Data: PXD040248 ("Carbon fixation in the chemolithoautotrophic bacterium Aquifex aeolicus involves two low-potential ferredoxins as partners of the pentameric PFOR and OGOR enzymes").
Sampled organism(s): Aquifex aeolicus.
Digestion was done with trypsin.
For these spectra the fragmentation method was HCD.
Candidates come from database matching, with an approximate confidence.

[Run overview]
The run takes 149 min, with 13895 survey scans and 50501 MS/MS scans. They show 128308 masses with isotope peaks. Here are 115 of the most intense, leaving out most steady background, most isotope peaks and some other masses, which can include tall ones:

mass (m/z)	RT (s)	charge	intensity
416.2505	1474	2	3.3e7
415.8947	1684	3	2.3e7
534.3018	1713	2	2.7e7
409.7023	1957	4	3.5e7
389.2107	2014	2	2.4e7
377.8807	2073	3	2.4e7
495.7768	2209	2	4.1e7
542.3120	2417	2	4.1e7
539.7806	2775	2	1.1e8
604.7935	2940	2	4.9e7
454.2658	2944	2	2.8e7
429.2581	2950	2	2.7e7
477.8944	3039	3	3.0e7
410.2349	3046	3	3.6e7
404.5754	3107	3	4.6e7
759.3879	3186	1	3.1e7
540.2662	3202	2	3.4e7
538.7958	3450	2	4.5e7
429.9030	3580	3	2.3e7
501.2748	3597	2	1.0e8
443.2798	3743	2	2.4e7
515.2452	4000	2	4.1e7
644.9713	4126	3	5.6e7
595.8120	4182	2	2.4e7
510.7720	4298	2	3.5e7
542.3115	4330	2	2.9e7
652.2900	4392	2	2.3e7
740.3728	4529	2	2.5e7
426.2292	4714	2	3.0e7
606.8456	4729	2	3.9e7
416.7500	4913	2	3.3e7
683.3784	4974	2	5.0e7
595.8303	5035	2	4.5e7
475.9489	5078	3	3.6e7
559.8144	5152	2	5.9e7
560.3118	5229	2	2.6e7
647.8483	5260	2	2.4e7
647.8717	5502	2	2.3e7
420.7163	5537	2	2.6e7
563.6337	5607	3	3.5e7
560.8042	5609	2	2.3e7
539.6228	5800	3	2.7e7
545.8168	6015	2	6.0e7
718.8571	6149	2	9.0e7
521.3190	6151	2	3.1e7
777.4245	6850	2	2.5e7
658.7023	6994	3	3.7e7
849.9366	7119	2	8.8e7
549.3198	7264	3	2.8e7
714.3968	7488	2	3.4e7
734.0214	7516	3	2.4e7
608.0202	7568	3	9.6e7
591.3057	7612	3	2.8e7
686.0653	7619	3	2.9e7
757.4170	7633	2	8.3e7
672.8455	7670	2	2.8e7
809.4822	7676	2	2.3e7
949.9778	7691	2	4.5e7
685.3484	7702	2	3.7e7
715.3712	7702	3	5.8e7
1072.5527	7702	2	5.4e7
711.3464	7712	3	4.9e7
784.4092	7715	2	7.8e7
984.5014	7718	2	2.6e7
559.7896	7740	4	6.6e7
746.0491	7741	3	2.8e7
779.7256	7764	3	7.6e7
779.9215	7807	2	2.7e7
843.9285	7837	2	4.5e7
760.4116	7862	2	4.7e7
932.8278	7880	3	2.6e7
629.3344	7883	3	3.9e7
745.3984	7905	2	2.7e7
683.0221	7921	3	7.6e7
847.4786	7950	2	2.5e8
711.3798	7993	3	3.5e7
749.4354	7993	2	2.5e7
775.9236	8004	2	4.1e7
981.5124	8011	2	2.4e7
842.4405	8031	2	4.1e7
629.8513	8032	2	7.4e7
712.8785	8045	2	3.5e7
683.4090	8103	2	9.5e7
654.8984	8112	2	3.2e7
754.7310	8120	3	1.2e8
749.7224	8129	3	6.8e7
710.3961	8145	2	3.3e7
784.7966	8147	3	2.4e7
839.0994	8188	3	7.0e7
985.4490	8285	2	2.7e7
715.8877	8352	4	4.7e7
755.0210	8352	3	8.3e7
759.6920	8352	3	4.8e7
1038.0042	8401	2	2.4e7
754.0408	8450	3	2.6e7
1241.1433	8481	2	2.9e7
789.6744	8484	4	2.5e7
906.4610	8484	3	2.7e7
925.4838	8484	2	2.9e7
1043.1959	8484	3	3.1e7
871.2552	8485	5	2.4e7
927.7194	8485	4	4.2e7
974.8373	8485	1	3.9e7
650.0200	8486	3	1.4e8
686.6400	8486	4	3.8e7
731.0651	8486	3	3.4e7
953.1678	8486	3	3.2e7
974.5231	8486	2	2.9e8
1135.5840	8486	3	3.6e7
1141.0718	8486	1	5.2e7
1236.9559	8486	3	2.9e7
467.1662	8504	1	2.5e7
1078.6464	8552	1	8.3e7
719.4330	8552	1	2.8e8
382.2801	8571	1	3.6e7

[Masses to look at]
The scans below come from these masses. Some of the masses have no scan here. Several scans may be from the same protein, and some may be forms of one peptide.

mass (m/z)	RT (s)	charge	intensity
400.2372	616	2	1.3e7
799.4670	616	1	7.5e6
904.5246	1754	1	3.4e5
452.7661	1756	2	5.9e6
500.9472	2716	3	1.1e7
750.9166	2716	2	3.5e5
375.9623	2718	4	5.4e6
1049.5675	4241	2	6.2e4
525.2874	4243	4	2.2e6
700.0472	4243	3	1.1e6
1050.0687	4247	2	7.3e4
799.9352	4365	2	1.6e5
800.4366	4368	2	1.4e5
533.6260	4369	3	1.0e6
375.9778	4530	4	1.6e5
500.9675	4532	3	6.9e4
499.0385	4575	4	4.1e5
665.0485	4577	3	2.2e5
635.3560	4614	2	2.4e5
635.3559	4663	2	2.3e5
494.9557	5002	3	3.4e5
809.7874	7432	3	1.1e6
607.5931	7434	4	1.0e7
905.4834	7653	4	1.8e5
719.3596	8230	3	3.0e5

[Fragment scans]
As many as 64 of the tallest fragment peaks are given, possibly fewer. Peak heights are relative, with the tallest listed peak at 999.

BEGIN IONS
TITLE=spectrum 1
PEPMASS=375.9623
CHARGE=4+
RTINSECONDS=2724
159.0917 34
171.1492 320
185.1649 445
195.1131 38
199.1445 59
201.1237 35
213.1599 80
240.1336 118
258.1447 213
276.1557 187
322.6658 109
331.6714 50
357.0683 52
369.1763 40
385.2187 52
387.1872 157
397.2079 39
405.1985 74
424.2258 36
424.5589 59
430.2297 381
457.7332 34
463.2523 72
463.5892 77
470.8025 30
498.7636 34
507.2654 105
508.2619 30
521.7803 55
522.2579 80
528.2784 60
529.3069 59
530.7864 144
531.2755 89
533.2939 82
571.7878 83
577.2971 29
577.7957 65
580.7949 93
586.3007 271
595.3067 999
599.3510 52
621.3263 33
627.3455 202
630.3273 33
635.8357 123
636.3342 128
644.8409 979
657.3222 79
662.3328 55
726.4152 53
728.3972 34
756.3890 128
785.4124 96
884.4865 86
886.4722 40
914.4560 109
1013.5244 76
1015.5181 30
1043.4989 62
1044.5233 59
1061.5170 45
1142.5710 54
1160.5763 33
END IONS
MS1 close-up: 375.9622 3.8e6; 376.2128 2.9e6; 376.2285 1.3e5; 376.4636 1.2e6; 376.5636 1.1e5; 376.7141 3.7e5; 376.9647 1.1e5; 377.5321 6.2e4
Matched peaks: 171.15 [internal-VV-CO] | 185.16 [a2+] | 199.14 [internal-VV] | 213.16 [b2+] | 258.14 [y2-H2O+] | 276.16 [y2+] | 322.67 [y5-H2O++] | 331.67 [y5++] | 385.22 [internal-VER] | 387.19 [y3-H2O+] | 397.21 [y9+++] | 405.20 [y3+] | 430.23 [y10+++] | 463.25 [y11+++] | 463.59 [y11+++ M+1] | 521.78 [y8-H2O++] | 528.28 [internal-ERLE] | 530.79 [y8++] | 533.29 [y4+] | 586.30 [y9-H2O++] | 595.31 [y9++] | 635.84 [y10-H2O++] | 636.33 [y10-NH3++] | 644.84 [y10++] | 662.33 [y5+]
Best match: IVVERLEEKEEK
Match probability: 99%
Alternatives: none

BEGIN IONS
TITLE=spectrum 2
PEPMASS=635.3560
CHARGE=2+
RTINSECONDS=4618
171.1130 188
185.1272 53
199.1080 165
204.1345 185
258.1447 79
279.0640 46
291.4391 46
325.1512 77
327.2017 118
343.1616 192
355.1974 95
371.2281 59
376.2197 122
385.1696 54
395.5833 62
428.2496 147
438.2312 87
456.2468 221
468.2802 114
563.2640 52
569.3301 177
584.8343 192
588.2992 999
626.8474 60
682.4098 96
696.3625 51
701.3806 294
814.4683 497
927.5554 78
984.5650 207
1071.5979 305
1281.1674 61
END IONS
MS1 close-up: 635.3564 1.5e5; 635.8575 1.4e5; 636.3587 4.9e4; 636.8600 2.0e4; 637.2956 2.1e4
Matched peaks: none made
Best match: unknown

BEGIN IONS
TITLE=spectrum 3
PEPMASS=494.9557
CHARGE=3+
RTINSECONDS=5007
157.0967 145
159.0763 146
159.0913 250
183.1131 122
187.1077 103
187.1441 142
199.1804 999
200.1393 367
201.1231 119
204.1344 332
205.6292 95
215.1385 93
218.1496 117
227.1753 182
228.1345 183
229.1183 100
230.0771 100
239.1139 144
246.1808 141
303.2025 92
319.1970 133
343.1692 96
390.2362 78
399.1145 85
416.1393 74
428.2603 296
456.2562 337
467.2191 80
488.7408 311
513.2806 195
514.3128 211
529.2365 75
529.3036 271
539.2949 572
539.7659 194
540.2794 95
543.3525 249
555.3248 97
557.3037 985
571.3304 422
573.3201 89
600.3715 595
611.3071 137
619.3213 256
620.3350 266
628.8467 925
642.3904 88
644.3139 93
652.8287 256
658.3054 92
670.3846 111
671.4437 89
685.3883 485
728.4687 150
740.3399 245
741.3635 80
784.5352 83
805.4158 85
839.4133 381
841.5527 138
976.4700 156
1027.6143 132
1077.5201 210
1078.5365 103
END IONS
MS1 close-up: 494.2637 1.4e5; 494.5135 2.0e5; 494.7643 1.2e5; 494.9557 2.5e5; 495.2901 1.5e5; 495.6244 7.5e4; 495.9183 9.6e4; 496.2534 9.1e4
Matched peaks: none made
Best match: none found

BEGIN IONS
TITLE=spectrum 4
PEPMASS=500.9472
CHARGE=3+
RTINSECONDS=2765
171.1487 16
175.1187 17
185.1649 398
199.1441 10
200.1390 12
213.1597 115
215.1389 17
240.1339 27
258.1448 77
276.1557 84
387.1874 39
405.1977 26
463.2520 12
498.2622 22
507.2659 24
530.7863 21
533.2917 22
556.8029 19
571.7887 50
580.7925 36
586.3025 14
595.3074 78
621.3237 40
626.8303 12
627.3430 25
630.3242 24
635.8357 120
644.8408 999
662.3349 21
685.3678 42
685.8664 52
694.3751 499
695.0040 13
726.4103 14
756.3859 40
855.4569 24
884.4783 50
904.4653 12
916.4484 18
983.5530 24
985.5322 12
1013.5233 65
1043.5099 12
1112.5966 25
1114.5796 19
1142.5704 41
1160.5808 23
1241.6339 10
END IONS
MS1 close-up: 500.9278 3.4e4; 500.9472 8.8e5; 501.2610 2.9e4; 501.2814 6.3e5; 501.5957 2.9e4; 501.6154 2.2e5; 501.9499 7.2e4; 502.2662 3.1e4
The same neutral mass as scan 1, at another charge. Shared peaks include scan 1's y2+, y3+, y4+, y5+, y8++, y9++, y10++ and y11+++.
Matched peaks: 171.15 [internal-VV-CO] | 185.16 [a2+] | 199.14 [internal-VV] | 213.16 [b2+] | 258.14 [y2-H2O+] | 276.16 [y2+] | 387.19 [y3-H2O+] | 405.20 [y3+] | 463.25 [y11+++] | 530.79 [y8++] | 533.29 [y4+] | 586.30 [y9-H2O++] | 595.31 [y9++] | 635.84 [y10-H2O++] | 644.84 [y10++] | 662.33 [y5+] | 685.37 [y11-H2O++] | 685.87 [y11-NH3++] | 694.38 [y11++] | 904.47 [y7+]
Best match: IVVERLEEKEEK
Match probability: 99%
Alternatives: none

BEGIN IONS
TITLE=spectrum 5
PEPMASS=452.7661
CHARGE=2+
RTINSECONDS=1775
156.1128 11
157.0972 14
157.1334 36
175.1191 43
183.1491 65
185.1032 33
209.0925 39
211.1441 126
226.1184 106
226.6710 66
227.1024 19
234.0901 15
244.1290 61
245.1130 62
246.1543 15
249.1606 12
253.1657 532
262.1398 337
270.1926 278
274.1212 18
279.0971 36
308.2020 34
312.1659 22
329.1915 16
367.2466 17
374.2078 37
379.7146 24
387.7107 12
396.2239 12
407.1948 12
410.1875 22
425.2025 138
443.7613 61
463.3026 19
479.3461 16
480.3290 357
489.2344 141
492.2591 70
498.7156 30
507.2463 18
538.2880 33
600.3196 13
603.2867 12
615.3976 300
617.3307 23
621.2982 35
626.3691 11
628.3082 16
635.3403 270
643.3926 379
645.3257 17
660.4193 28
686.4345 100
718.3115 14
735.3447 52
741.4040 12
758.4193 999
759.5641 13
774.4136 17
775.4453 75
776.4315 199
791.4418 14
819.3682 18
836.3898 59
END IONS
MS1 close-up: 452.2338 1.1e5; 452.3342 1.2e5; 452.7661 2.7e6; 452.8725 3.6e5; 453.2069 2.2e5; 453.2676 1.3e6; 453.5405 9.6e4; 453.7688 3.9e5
Matched peaks: 183.15 [internal-PL-CO] | 211.14 [internal-PL] | 244.13 [y2-H2O+] | 245.11 [y2-NH3+] | 253.17 [b2-NH3+] | 262.14 [y2+] | 270.19 [b2+] | 279.10 [internal-YD] | 367.25 [b3+] | 374.21 [internal-PLY] | 379.71 [b6++] | 387.71 [y6-NH3++] | 396.22 [y6++] | 407.19 [y3-H2O+] | 425.20 [y3+] | 443.76 [p-H2O++] | 463.30 [b4-NH3+] | 480.33 [b4+] | 489.23 [internal-PLYD] | 538.29 [y4+] | 615.40 [a5+] | 617.33 [y5-H2O+] | 626.37 [b5-NH3+] | 635.34 [y5+] | 643.39 [b5+] | 758.42 [b6+] | 774.41 [y6-NH3+] | 791.44 [y6+]
Best match: LRPLYDK
Match probability: 99%
Alternatives: none

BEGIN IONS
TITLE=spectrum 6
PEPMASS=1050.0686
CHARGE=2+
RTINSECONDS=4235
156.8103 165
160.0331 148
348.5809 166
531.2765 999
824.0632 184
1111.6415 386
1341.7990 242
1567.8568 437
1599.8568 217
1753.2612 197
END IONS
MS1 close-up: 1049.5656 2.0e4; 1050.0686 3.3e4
Matched peaks: 531.28 [y5+] | 1111.64 [y11+] | 1567.86 [b14+]
Best match: LEEKEEKTPSGIIIPDTAK isolated at M+1
Match probability: 60%
Alternatives: something unlisted (prob. 40%)

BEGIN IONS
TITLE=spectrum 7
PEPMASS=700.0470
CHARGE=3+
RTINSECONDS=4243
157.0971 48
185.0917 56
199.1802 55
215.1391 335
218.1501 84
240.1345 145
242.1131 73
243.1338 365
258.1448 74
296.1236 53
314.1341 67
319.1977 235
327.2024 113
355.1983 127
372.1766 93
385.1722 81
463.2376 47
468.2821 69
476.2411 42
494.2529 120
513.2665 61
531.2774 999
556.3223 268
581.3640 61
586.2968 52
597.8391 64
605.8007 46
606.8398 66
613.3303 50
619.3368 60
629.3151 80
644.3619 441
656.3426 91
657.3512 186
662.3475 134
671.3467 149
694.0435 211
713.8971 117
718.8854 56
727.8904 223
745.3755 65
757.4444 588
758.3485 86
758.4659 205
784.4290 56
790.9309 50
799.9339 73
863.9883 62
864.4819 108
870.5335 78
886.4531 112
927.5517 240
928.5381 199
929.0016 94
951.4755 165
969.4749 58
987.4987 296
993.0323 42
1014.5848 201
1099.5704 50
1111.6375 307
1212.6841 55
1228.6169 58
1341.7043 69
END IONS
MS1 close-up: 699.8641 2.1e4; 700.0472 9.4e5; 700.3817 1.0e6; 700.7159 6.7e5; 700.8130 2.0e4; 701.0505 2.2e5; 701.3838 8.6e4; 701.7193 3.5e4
Matched peaks: 157.10 [internal-PS-CO] | 185.09 [internal-PS] | 215.14 [a2+] | 218.15 [y2+] | 240.13 [internal-EK-H2O] | 242.11 [internal-PSG] | 243.13 [b2+] | 258.14 [internal-EK] | 296.12 [internal-PDT-H2O] | 314.13 [internal-PDT] | 319.20 [y3+] | 327.20 [internal-KTP] | 355.20 [internal-PSGI] | 372.18 [b3+] | 385.17 [internal-PDTA] | 468.28 [internal-PSGII] | 494.25 [b8++] | 513.27 [y5-H2O+] | 531.28 [y5+] | 556.32 [y11++] | 581.36 [internal-PSGIII] | 586.30 [b10++] | 597.84 [y12-H2O++] | 605.80 [b11-H2O++] | 606.84 [y12++] | 619.34 [y17+++] | 629.32 [b5+] | 644.36 [y6+] | 662.35 [b12-H2O++] | 671.35 [b12++] | 694.04 [p-H2O+++] | 718.89 [b13-H2O++] | 727.89 [b13++] | 757.44 [y7+] | 784.43 [b14++] | 790.93 [y15-H2O++] | 799.93 [y15++] | 863.99 [y16++] | 870.53 [y8+] | 886.45 [b7+] | 927.55 [y9+] | 987.50 [b8+] | 993.03 [y18++] | 1014.58 [y10+] | 1111.64 [y11+] | 1212.68 [y12+] | 1228.62 [b11+]
Best match: LEEKEEKTPSGIIIPDTAK
Match probability: 99%
Alternatives: none

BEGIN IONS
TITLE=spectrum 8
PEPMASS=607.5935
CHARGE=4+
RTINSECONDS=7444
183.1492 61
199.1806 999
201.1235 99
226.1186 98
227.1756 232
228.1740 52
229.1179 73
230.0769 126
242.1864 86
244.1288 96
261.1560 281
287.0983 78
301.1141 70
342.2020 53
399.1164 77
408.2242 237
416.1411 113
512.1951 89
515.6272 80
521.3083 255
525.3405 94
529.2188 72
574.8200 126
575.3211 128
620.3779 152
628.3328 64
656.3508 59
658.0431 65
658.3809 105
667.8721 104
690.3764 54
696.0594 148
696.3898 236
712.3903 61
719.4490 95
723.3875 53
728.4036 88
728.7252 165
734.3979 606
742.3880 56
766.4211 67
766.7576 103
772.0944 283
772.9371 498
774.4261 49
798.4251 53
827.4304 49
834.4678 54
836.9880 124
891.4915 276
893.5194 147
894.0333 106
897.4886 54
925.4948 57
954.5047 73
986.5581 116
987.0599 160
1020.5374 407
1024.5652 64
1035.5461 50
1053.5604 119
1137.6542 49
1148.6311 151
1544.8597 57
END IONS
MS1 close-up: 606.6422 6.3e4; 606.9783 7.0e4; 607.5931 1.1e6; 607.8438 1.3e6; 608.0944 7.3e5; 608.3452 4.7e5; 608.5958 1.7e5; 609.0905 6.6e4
Matched peaks: 199.18 [a2+] | 201.12 [internal-LS] | 227.18 [b2+] | 229.12 [internal-LD] | 230.08 [internal-DN] | 242.19 [internal-LK] | 244.13 [y2-NH3+] | 261.16 [y2+] | 287.10 [internal-DNG] | 301.11 [internal-NGE] | 342.20 [b3+] | 408.22 [y3+] | 416.14 [internal-DNGE] | 515.63 [y14+++] | 521.31 [y4+] | 525.34 [internal-PLSVK] | 574.82 [y10++] | 575.32 [y10++ M+1] | 620.38 [y5+] | 658.04 [y18+++] | 658.38 [y18+++ M+1] | 667.87 [y12++] | 696.06 [y19+++] | 696.39 [y19+++ M+1] | 719.45 [y6+] | 734.40 [y20+++] | 772.09 [y21+++] | 772.94 [y14++] | 834.47 [y7+] | 836.99 [y15++] | 891.49 [y8+] | 893.52 [y16++] | 986.56 [y18++] | 987.06 [y18++ M+1] | 1020.54 [y9+] | 1148.63 [y10+] | 1544.86 [y14+]
Best match: LLDNGELKPLSVKEGDVVLFNK
Match probability: 99%
Alternatives: none

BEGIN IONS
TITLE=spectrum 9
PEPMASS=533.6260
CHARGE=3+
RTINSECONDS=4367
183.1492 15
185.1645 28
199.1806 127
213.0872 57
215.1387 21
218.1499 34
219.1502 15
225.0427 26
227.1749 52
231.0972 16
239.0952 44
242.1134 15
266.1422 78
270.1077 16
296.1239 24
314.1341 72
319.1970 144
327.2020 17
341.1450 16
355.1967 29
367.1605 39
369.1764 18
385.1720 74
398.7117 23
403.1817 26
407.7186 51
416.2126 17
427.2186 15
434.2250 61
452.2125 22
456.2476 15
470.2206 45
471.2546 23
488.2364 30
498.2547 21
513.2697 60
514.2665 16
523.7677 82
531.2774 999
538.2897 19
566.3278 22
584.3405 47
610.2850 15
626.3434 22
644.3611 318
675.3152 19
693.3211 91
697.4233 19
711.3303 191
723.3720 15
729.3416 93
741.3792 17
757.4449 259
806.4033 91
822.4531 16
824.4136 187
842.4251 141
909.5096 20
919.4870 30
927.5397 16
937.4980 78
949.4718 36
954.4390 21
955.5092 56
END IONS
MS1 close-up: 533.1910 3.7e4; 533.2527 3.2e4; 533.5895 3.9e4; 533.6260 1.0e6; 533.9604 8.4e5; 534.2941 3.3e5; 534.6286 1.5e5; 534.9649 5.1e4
Compared with scan 7, the neutral mass is about 499.26 Da lighter. The peaks in common include that scan's y2+, y3+, y5+, y6+ and y7+. Moved by the same mass: scan 7's b8+ to 488.24 (b4+ here), b11+ to 729.34 (b7+ here).
Matched peaks: 199.18 [internal-II-CO] | 213.09 [internal-PD] | 218.15 [y2+] | 227.17 [internal-II] | 231.10 [a2+] | 242.11 [internal-PSG] | 266.14 [y5++] | 296.12 [internal-PDT-H2O] | 314.13 [internal-PDT] | 319.20 [y3+] | 327.20 [internal-KTP] | 355.20 [internal-PSGI] | 369.18 [b3-H2O+] | 385.17 [internal-PDTA] | 416.21 [y4-H2O+] | 427.22 [internal-IPDT] | 434.23 [y4+] | 456.25 [internal-EKTP] | 470.22 [b4-H2O+] | 488.24 [b4+] | 513.27 [y5-H2O+] | 531.28 [y5+] | 644.36 [y6+] | 711.33 [b7-H2O+] | 729.34 [b7+] | 757.44 [y7+] | 824.41 [b8-H2O+] | 842.43 [b8+] | 937.50 [b9-H2O+] | 955.51 [b9+]
Best match: EEKTPSGIIIPDTAK
Match probability: 99%
Alternatives: none

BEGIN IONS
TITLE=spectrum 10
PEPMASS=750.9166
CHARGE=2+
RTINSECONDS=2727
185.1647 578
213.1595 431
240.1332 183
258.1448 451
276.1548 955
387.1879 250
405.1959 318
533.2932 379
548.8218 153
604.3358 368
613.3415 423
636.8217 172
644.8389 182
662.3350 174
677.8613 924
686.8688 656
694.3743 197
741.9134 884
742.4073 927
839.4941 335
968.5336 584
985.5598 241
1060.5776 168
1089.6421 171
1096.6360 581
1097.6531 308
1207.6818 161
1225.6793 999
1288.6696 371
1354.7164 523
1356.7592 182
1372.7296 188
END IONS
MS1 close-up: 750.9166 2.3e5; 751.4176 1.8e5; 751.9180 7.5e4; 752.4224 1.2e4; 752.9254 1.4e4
The same neutral mass as scan 4, in a different charge state. Shared peaks include that scan's b2+, y2+, y3+, y4+, y5+, y10++ and y11++.
Matched peaks: 185.16 [a2+] | 213.16 [b2+] | 258.14 [y2-H2O+] | 276.15 [y2+] | 387.19 [y3-H2O+] | 405.20 [y3+] | 533.29 [y4+] | 548.82 [b9++] | 604.34 [b10-H2O++] | 613.34 [b10++] | 644.84 [y10++] | 662.34 [y5+] | 677.86 [b11++] | 694.37 [y11++] | 741.91 [p-H2O++] | 742.41 [p-NH3++] | 839.49 [b7+] | 968.53 [b8+] | 1096.64 [b9+] | 1207.68 [b10-H2O+] | 1225.68 [b10+] | 1288.67 [y10+] | 1354.72 [b11+]
Best match: IVVERLEEKEEK
Match probability: 99%
Alternatives: none

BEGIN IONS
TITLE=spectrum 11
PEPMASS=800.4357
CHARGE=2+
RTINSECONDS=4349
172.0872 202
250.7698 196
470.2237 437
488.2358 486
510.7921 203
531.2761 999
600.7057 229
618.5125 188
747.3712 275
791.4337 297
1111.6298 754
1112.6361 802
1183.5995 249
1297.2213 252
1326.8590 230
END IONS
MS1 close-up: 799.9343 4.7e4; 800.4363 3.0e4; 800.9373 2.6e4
Matched peaks: 470.22 [b4-H2O+] | 488.24 [b4+] | 531.28 [y5+] | 791.43 [p-NH3++] | 1111.63 [y11+] | 1112.64 [y11+ M+1]
Best match: EEKTPSGIIIPDTAK isolated at M+1
Match probability: 60%
Alternatives: something unlisted (prob. 40%)

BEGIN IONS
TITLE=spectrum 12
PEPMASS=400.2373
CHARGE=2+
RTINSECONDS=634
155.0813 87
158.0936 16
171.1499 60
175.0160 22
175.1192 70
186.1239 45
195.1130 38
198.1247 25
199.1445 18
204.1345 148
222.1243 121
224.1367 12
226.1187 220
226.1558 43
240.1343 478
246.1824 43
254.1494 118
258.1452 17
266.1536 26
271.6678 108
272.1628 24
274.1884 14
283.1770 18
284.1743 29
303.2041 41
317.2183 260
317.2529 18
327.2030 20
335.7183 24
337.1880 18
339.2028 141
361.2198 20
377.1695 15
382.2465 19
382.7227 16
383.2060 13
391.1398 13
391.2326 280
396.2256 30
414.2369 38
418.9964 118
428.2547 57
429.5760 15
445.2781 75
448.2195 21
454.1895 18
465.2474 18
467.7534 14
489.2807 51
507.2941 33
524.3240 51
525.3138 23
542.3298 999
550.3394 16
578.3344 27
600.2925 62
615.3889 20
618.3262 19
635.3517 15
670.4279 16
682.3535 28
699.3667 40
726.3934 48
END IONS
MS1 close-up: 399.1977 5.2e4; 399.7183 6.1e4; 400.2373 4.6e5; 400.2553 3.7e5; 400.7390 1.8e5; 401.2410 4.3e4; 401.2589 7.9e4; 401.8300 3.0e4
Matched peaks: 186.12 [y2-H2O+] | 198.12 [internal-PQ-CO] | 204.13 [y2+] | 226.12 [internal-PQ] | 226.16 [internal-KP] | 240.13 [b2-H2O+] | 258.15 [b2+] | 271.67 [y5++] | 317.22 [y3+] | 327.20 [a3+] | 335.72 [y6++] | 337.19 [b3-H2O+] | 339.20 [internal-PQL] | 391.23 [p-H2O++] | 396.23 [internal-PQLG] | 428.25 [y4-NH3+] | 445.28 [y4+] | 465.25 [b4-H2O+] | 542.33 [y5+] | 578.33 [b5-H2O+] | 635.35 [b6-H2O+] | 670.43 [y6+]
Best match: EKPQLGK
Match probability: 99%
Alternatives: none

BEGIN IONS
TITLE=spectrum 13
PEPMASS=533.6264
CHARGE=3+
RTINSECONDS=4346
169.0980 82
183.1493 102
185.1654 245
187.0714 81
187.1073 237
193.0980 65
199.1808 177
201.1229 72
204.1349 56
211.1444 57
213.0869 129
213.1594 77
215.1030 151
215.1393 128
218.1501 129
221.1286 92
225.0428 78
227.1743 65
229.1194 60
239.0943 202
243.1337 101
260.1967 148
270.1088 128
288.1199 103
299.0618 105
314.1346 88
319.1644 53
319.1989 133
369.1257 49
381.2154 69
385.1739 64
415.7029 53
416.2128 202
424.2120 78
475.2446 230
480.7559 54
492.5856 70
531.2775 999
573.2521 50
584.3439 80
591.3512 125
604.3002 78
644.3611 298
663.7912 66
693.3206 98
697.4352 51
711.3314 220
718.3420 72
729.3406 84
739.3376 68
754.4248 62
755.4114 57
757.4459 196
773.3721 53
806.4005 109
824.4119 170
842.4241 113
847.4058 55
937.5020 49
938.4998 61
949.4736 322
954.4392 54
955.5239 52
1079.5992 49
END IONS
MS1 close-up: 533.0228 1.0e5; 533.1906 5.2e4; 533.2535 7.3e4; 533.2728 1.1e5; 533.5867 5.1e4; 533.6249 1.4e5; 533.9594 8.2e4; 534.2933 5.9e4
The same precursor as scan 9 and at about the same time. Recurring here: scan 9's b7+, b8+, y2+, y3+, y5+, y6+ and y7+.
Matched peaks: 201.12 [y2-NH3+] | 218.15 [y2+] | 270.11 [internal-DTA-H2O] | 288.12 [internal-DTA] | 314.13 [internal-PDT] | 319.20 [y3+] | 385.17 [internal-PDTA] | 416.21 [y4-H2O+] | 531.28 [y5+] | 644.36 [y6+] | 711.33 [b7-H2O+] | 729.34 [b7+] | 757.45 [y7+] | 824.41 [b8-H2O+] | 842.42 [b8+] | 937.50 [b9-H2O+]
Best match: EEKTPSGIIIPDTAK
Match probability: 90%
Alternatives: none

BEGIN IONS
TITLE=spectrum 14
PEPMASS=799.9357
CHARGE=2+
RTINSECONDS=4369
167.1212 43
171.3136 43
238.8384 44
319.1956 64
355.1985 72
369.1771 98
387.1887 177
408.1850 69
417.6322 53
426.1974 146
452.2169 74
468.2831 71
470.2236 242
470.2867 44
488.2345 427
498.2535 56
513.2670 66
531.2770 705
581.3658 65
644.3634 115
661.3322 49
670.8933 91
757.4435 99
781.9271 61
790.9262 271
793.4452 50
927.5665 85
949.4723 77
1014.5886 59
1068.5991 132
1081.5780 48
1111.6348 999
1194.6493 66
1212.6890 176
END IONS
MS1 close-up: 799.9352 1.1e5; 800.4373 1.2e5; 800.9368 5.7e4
Same neutral mass as scan 13, at another charge and at about the same time. Recurring here: that scan's y3+, y5+, y6+ and y7+.
Matched peaks: 319.20 [y3+] | 355.20 [internal-PSGI] | 369.18 [b3-H2O+] | 387.19 [b3+] | 468.28 [internal-PSGII] | 470.22 [b4-H2O+] | 488.23 [b4+] | 513.27 [y5-H2O+] | 531.28 [y5+] | 581.37 [internal-PSGIII] | 644.36 [y6+] | 670.89 [y13++] | 757.44 [y7+] | 790.93 [p-H2O++] | 927.57 [y9+] | 1014.59 [y10+] | 1068.60 [b10+] | 1111.63 [y11+] | 1212.69 [y12+]
Best match: EEKTPSGIIIPDTAK
Match probability: 99%
Alternatives: none

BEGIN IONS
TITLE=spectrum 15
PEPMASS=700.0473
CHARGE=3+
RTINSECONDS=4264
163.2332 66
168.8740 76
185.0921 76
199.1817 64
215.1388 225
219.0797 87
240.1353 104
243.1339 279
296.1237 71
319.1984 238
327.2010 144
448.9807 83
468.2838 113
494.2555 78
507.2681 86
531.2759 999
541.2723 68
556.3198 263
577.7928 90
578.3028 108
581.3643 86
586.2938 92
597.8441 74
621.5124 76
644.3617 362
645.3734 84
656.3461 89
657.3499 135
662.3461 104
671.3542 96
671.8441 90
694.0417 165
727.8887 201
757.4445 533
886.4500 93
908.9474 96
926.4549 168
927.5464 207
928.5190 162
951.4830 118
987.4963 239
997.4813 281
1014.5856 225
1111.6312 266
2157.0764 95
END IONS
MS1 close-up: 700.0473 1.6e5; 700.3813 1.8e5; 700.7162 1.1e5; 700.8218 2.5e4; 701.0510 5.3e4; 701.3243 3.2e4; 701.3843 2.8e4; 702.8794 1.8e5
The same precursor as scan 7 and at about the same time. Recurring here: that scan's y3+, y5+, y6+, y7+, y9+, y10+, y11+ and y11++.
Matched peaks: 185.09 [internal-PS] | 215.14 [a2+] | 243.13 [b2+] | 319.20 [y3+] | 327.20 [internal-KTP] | 468.28 [internal-PSGII] | 494.26 [b8++] | 531.28 [y5+] | 556.32 [y11++] | 581.36 [internal-PSGIII] | 586.29 [b10++] | 597.84 [y12-H2O++] | 644.36 [y6+] | 662.35 [b12-H2O++] | 671.35 [b12++] | 694.04 [p-H2O+++] | 727.89 [b13++] | 757.44 [y7+] | 886.45 [b7+] | 927.55 [y9+] | 987.50 [b8+] | 1014.59 [y10+] | 1111.63 [y11+]
Best match: LEEKEEKTPSGIIIPDTAK
Match probability: 99%
Alternatives: none

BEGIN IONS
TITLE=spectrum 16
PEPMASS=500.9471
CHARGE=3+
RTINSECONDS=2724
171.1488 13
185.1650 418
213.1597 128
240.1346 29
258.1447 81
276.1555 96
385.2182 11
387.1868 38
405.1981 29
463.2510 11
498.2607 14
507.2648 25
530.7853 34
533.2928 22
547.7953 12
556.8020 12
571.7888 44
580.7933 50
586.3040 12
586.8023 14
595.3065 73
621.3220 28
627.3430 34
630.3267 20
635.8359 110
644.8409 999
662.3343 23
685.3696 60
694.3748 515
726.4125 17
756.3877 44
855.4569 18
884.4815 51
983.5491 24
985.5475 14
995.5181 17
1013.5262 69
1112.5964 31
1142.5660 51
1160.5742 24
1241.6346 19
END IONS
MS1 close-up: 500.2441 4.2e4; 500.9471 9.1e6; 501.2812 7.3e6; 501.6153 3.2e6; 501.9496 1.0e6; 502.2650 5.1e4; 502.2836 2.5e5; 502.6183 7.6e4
Same precursor as scan 4. Recurring here: scan 4's y3+, y4+, y5+, y8++, y9++, y10++, y11++ and y11+++.
Matched peaks: 185.17 [a2+] | 213.16 [b2+] | 258.14 [y2-H2O+] | 276.16 [y2+] | 385.22 [internal-VER] | 387.19 [y3-H2O+] | 405.20 [y3+] | 463.25 [y11+++] | 530.79 [y8++] | 533.29 [y4+] | 586.30 [y9-H2O++] | 586.80 [y9-H2O++ M+1] | 595.31 [y9++] | 635.84 [y10-H2O++] | 644.84 [y10++] | 662.33 [y5+] | 685.37 [y11-H2O++] | 694.37 [y11++]
Best match: IVVERLEEKEEK
Match probability: 99%
Alternatives: none

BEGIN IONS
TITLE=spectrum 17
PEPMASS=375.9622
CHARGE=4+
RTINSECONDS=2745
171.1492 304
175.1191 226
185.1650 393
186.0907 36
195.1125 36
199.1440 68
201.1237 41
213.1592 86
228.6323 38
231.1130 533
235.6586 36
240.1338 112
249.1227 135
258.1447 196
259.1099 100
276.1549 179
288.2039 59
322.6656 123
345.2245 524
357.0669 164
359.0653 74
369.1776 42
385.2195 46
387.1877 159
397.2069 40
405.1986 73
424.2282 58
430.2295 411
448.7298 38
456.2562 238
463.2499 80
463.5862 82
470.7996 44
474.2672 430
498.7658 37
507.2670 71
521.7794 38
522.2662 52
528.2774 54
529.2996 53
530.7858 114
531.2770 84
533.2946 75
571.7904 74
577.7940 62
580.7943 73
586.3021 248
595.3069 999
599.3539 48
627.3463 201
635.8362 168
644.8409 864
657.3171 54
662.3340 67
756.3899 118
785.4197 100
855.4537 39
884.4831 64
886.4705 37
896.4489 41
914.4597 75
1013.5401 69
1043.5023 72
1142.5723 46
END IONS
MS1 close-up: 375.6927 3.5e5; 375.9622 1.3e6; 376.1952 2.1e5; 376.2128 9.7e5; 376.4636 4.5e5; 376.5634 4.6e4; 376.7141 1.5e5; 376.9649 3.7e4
Same neutral mass as scan 4, in a different charge state and at about the same time. Recurring here: scan 4's y2+, y3+, y4+, y5+, y8++, y9++, y10++ and y11+++.
Matched peaks: 171.15 [internal-VV-CO] | 185.17 [a2+] | 199.14 [internal-VV] | 213.16 [b2+] | 258.14 [y2-H2O+] | 276.15 [y2+] | 322.67 [y5-H2O++] | 385.22 [internal-VER] | 387.19 [y3-H2O+] | 397.21 [y9+++] | 405.20 [y3+] | 430.23 [y10+++] | 463.25 [y11+++] | 463.59 [y11+++ M+1] | 521.78 [y8-H2O++] | 528.28 [internal-ERLE] | 530.79 [y8++] | 533.29 [y4+] | 586.30 [y9-H2O++] | 595.31 [y9++] | 635.84 [y10-H2O++] | 644.84 [y10++] | 662.33 [y5+]
Best match: IVVERLEEKEEK
Match probability: 99%
Alternatives: none

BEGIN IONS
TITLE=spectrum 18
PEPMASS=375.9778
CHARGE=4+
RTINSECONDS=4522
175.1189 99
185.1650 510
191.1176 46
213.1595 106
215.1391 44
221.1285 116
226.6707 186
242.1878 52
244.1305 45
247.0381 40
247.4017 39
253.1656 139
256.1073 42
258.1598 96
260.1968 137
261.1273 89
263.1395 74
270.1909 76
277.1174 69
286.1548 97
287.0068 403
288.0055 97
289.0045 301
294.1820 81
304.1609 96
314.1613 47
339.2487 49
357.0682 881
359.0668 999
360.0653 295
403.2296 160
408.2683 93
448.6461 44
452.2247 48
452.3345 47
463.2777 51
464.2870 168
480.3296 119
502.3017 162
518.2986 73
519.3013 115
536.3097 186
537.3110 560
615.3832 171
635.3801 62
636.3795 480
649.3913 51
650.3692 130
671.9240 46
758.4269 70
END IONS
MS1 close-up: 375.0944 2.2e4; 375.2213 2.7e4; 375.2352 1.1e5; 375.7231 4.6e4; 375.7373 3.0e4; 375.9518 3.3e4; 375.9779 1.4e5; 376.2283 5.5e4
Against scan 5, this peptide measures about 596.36 Da heavier. The peaks in common include scan 5's b2+, b4+ and b6+.
Matched peaks: 175.12 [y1+] | 253.17 [b2-NH3+] | 270.19 [b2+] | 286.15 [y2-H2O+] | 304.16 [y2+] | 339.25 [a3+] | 403.23 [y3+] | 452.33 [a4+] | 463.28 [y11+++] | 480.33 [b4+] | 502.30 [y4+] | 615.38 [y5+] | 758.43 [b6+]
Best match: LRPLYDKIVVER
Match probability: 99%
Alternatives: none

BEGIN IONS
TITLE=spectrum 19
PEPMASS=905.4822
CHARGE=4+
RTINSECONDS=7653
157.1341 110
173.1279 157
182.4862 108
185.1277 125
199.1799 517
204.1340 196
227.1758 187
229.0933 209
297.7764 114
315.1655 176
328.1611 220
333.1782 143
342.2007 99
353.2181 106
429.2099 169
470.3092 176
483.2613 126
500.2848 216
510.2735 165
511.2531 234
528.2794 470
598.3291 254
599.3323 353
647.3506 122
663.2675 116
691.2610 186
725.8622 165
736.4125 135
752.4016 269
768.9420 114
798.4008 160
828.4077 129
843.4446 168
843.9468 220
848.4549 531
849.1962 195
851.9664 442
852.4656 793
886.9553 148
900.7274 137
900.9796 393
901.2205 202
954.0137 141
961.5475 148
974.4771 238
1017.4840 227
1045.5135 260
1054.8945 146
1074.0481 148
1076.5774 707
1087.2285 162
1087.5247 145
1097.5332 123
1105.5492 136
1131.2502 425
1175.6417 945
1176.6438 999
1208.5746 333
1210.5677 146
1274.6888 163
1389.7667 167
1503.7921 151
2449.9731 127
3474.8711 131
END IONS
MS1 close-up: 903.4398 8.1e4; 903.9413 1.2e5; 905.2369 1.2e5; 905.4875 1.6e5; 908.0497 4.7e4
Matched peaks: 199.18 [a2+] | 204.13 [y2+] | 227.18 [b2+] | 315.17 [y3-H2O+] | 333.18 [y3+] | 342.20 [b3+] | 725.86 [y13++] | 768.94 [b14++] | 900.73 [p-NH3++++] | 900.98 [p-NH3++++ M+1] | 954.01 [b18++] | 974.48 [y9+] | 1045.51 [y10+] | 1105.55 [y20++] | 1208.57 [y11+]
Best match: LLDNGELKPLSVKEGDVVLFNKYAGNEVEIEGK isolated at M+2
Match probability: 80%
Alternatives: LLDN(+0.98)GELKPLSVKEGDVVLFNKYAGNEVEIEGK isolated at M+1 (prob. 5%)
The extra dalton could be deamidation or an isotope peak.

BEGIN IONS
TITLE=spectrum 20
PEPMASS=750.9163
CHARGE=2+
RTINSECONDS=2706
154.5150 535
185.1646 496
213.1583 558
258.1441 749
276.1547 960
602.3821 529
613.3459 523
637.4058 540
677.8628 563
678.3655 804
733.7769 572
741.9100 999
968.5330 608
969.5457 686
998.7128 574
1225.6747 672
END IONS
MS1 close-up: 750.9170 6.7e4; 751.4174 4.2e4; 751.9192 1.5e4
The same precursor as scan 10 and at about the same time. The peaks in common include scan 10's b2+, b8+, b10+, b10++, b11++ and y2+.
Matched peaks: 185.16 [a2+] | 213.16 [b2+] | 258.14 [y2-H2O+] | 276.15 [y2+] | 613.35 [b10++] | 677.86 [b11++] | 678.37 [b11++ M+1] | 741.91 [p-H2O++] | 968.53 [b8+] | 1225.67 [b10+]
Best match: IVVERLEEKEEK
Match probability: 90%
Alternatives: none

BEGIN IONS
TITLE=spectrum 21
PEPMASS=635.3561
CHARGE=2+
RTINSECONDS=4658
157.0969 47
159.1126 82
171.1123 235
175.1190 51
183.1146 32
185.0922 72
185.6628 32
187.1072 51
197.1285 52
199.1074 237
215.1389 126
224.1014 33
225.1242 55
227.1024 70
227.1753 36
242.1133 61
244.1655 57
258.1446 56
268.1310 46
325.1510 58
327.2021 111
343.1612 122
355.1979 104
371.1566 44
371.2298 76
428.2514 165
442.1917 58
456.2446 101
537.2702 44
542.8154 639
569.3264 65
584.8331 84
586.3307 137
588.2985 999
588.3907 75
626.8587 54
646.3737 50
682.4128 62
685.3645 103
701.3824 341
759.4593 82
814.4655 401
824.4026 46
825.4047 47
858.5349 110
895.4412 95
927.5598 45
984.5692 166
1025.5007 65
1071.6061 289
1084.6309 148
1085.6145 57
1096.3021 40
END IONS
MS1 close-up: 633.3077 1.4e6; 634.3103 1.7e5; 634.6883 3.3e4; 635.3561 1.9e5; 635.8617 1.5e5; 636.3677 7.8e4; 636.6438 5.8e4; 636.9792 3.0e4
Matched peaks: 157.10 [internal-PS-CO] | 171.11 [a2+] | 185.09 [internal-PS] | 199.11 [b2+] | 224.10 [internal-PSG-H2O] | 227.18 [internal-II] | 242.11 [internal-PSG] | 258.14 [a3+] | 268.13 [b3-H2O+] | 325.15 [b4-H2O+] | 343.16 [b4+] | 355.20 [internal-PSGI] | 371.16 [internal-PD(+57.02)T] | 371.23 [internal-SGII] | 428.25 [a5+] | 442.19 [internal-PD(+57.02)TA] | 456.24 [b5+] | 569.33 [b6+] | 584.83 [y11++] | 588.30 [y5+] | 682.41 [b7+] | 701.38 [y6+] | 814.47 [y7+] | 984.57 [y9+] | 1071.61 [y10+]
Best match: TPSGIIIPD(+57.02)TAK
Match probability: 55%
Alternatives: TPSGIIIPDTAK(+57.02) (prob. 15%); something unlisted (prob. 30%)
These differ only in where the modification sits.

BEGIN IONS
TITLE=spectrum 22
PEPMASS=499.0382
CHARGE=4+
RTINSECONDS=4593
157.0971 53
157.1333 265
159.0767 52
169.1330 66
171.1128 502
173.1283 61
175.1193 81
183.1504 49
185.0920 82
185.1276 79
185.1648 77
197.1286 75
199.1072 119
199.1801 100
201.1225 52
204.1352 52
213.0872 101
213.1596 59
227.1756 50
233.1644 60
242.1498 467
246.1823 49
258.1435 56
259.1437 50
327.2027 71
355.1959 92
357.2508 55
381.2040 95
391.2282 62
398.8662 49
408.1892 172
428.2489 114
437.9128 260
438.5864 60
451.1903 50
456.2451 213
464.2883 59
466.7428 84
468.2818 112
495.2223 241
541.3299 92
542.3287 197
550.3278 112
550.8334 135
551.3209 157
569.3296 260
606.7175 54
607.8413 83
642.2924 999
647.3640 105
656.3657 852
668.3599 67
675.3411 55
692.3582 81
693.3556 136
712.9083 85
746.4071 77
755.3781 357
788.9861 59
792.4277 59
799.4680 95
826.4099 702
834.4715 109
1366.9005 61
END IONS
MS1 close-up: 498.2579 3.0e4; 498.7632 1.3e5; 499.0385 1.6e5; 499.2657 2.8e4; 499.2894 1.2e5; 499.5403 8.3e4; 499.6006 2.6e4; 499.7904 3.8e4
Matched peaks: 171.11 [a2+] | 199.11 [b2+] | 204.14 [y2+] | 258.14 [a3+] | 327.20 [y6-NH3++] | 355.20 [internal-EKP] | 391.23 [y7-H2O++] | 428.25 [y4-NH3+] | 437.91 [y12+++] | 456.25 [b5+] | 464.29 [y8++] | 468.28 [internal-PSGII] | 542.33 [y5+] | 550.33 [y10++] | 550.83 [y10++ M+1] | 551.32 [b6-H2O+] | 569.33 [b6+] | 607.84 [y11++] | 647.36 [y12-H2O++] | 656.37 [y12++] | 712.91 [y13++] | 799.47 [y7+]
Best match: TPSGIIIPDTAKEKPQLGK
Match probability: 99%
Alternatives: none

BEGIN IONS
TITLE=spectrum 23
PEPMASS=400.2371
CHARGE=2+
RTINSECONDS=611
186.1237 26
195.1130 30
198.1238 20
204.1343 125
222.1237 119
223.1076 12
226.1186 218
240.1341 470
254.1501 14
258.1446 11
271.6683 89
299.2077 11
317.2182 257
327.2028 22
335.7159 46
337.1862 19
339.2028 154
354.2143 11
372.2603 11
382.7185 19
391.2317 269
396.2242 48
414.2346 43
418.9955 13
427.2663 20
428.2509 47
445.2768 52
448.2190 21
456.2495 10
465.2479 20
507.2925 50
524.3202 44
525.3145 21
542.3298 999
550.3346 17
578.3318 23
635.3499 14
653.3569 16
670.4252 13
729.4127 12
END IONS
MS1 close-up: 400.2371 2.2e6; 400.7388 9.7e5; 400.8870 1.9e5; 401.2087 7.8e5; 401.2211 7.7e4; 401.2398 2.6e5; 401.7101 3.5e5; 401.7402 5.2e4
Same precursor as scan 12 and at about the same time. Recurring here: that scan's b2+, y2+, y3+, y4+, y5+, y5++, y6+ and y6++.
Matched peaks: 186.12 [y2-H2O+] | 198.12 [internal-PQ-CO] | 204.13 [y2+] | 226.12 [internal-PQ] | 240.13 [b2-H2O+] | 258.14 [b2+] | 271.67 [y5++] | 299.21 [y3-H2O+] | 317.22 [y3+] | 327.20 [a3+] | 335.72 [y6++] | 337.19 [b3-H2O+] | 339.20 [internal-PQL] | 354.21 [internal-KPQ] | 391.23 [p-H2O++] | 396.22 [internal-PQLG] | 427.27 [y4-H2O+] | 428.25 [y4-NH3+] | 445.28 [y4+] | 465.25 [b4-H2O+] | 542.33 [y5+] | 578.33 [b5-H2O+] | 635.35 [b6-H2O+] | 653.36 [b6+] | 670.43 [y6+]
Best match: EKPQLGK
Match probability: 99%
Alternatives: none

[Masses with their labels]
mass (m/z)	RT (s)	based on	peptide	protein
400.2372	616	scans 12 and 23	EKPQLGK	groES
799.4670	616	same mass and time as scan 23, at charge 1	EKPQLGK	groES
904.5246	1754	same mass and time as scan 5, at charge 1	LRPLYDK	groES
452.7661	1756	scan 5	LRPLYDK	groES
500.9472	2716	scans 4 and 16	IVVERLEEKEEK	groES
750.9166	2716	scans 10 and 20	IVVERLEEKEEK	groES
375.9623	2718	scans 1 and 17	IVVERLEEKEEK	groES
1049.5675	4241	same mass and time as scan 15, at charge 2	LEEKEEKTPSGIIIPDTAK	groES
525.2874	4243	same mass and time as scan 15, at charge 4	LEEKEEKTPSGIIIPDTAK	groES
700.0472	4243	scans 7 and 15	LEEKEEKTPSGIIIPDTAK	groES
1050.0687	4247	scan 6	LEEKEEKTPSGIIIPDTAK isolated at M+1 (uncertain)	groES, if the peptide is right
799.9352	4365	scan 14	EEKTPSGIIIPDTAK	groES
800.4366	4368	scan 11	EEKTPSGIIIPDTAK isolated at M+1 (uncertain)	groES, if the peptide is right
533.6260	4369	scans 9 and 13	EEKTPSGIIIPDTAK	groES
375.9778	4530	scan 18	LRPLYDKIVVER	groES
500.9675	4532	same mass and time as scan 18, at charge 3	LRPLYDKIVVER	groES
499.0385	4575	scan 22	TPSGIIIPDTAKEKPQLGK	groES
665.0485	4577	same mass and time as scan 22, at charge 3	TPSGIIIPDTAKEKPQLGK	groES
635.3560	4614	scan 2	unknown	-
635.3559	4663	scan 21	TPSGIIIPD(+57.02)TAK (uncertain)	groES, if the peptide is right
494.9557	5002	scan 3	unknown	-
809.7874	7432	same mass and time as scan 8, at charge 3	LLDNGELKPLSVKEGDVVLFNK	groES
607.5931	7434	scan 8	LLDNGELKPLSVKEGDVVLFNK	groES
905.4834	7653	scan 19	LLDNGELKPLSVKEGDVVLFNKYAGNEVEIEGK isolated at M+2 (uncertain)	groES
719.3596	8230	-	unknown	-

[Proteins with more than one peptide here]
- Scans 1, 4, 5, 7, 8, 9, 10, 12, 13, 14, 15, 16, 17, 18, 19, 20, 22 and 23: 9 peptides of Co-chaperonin GroES (groES, O67942). These scans cover residues 3-40 and 49-81 of its 122 residues. Scans 6, 11 and 21 may belong here too.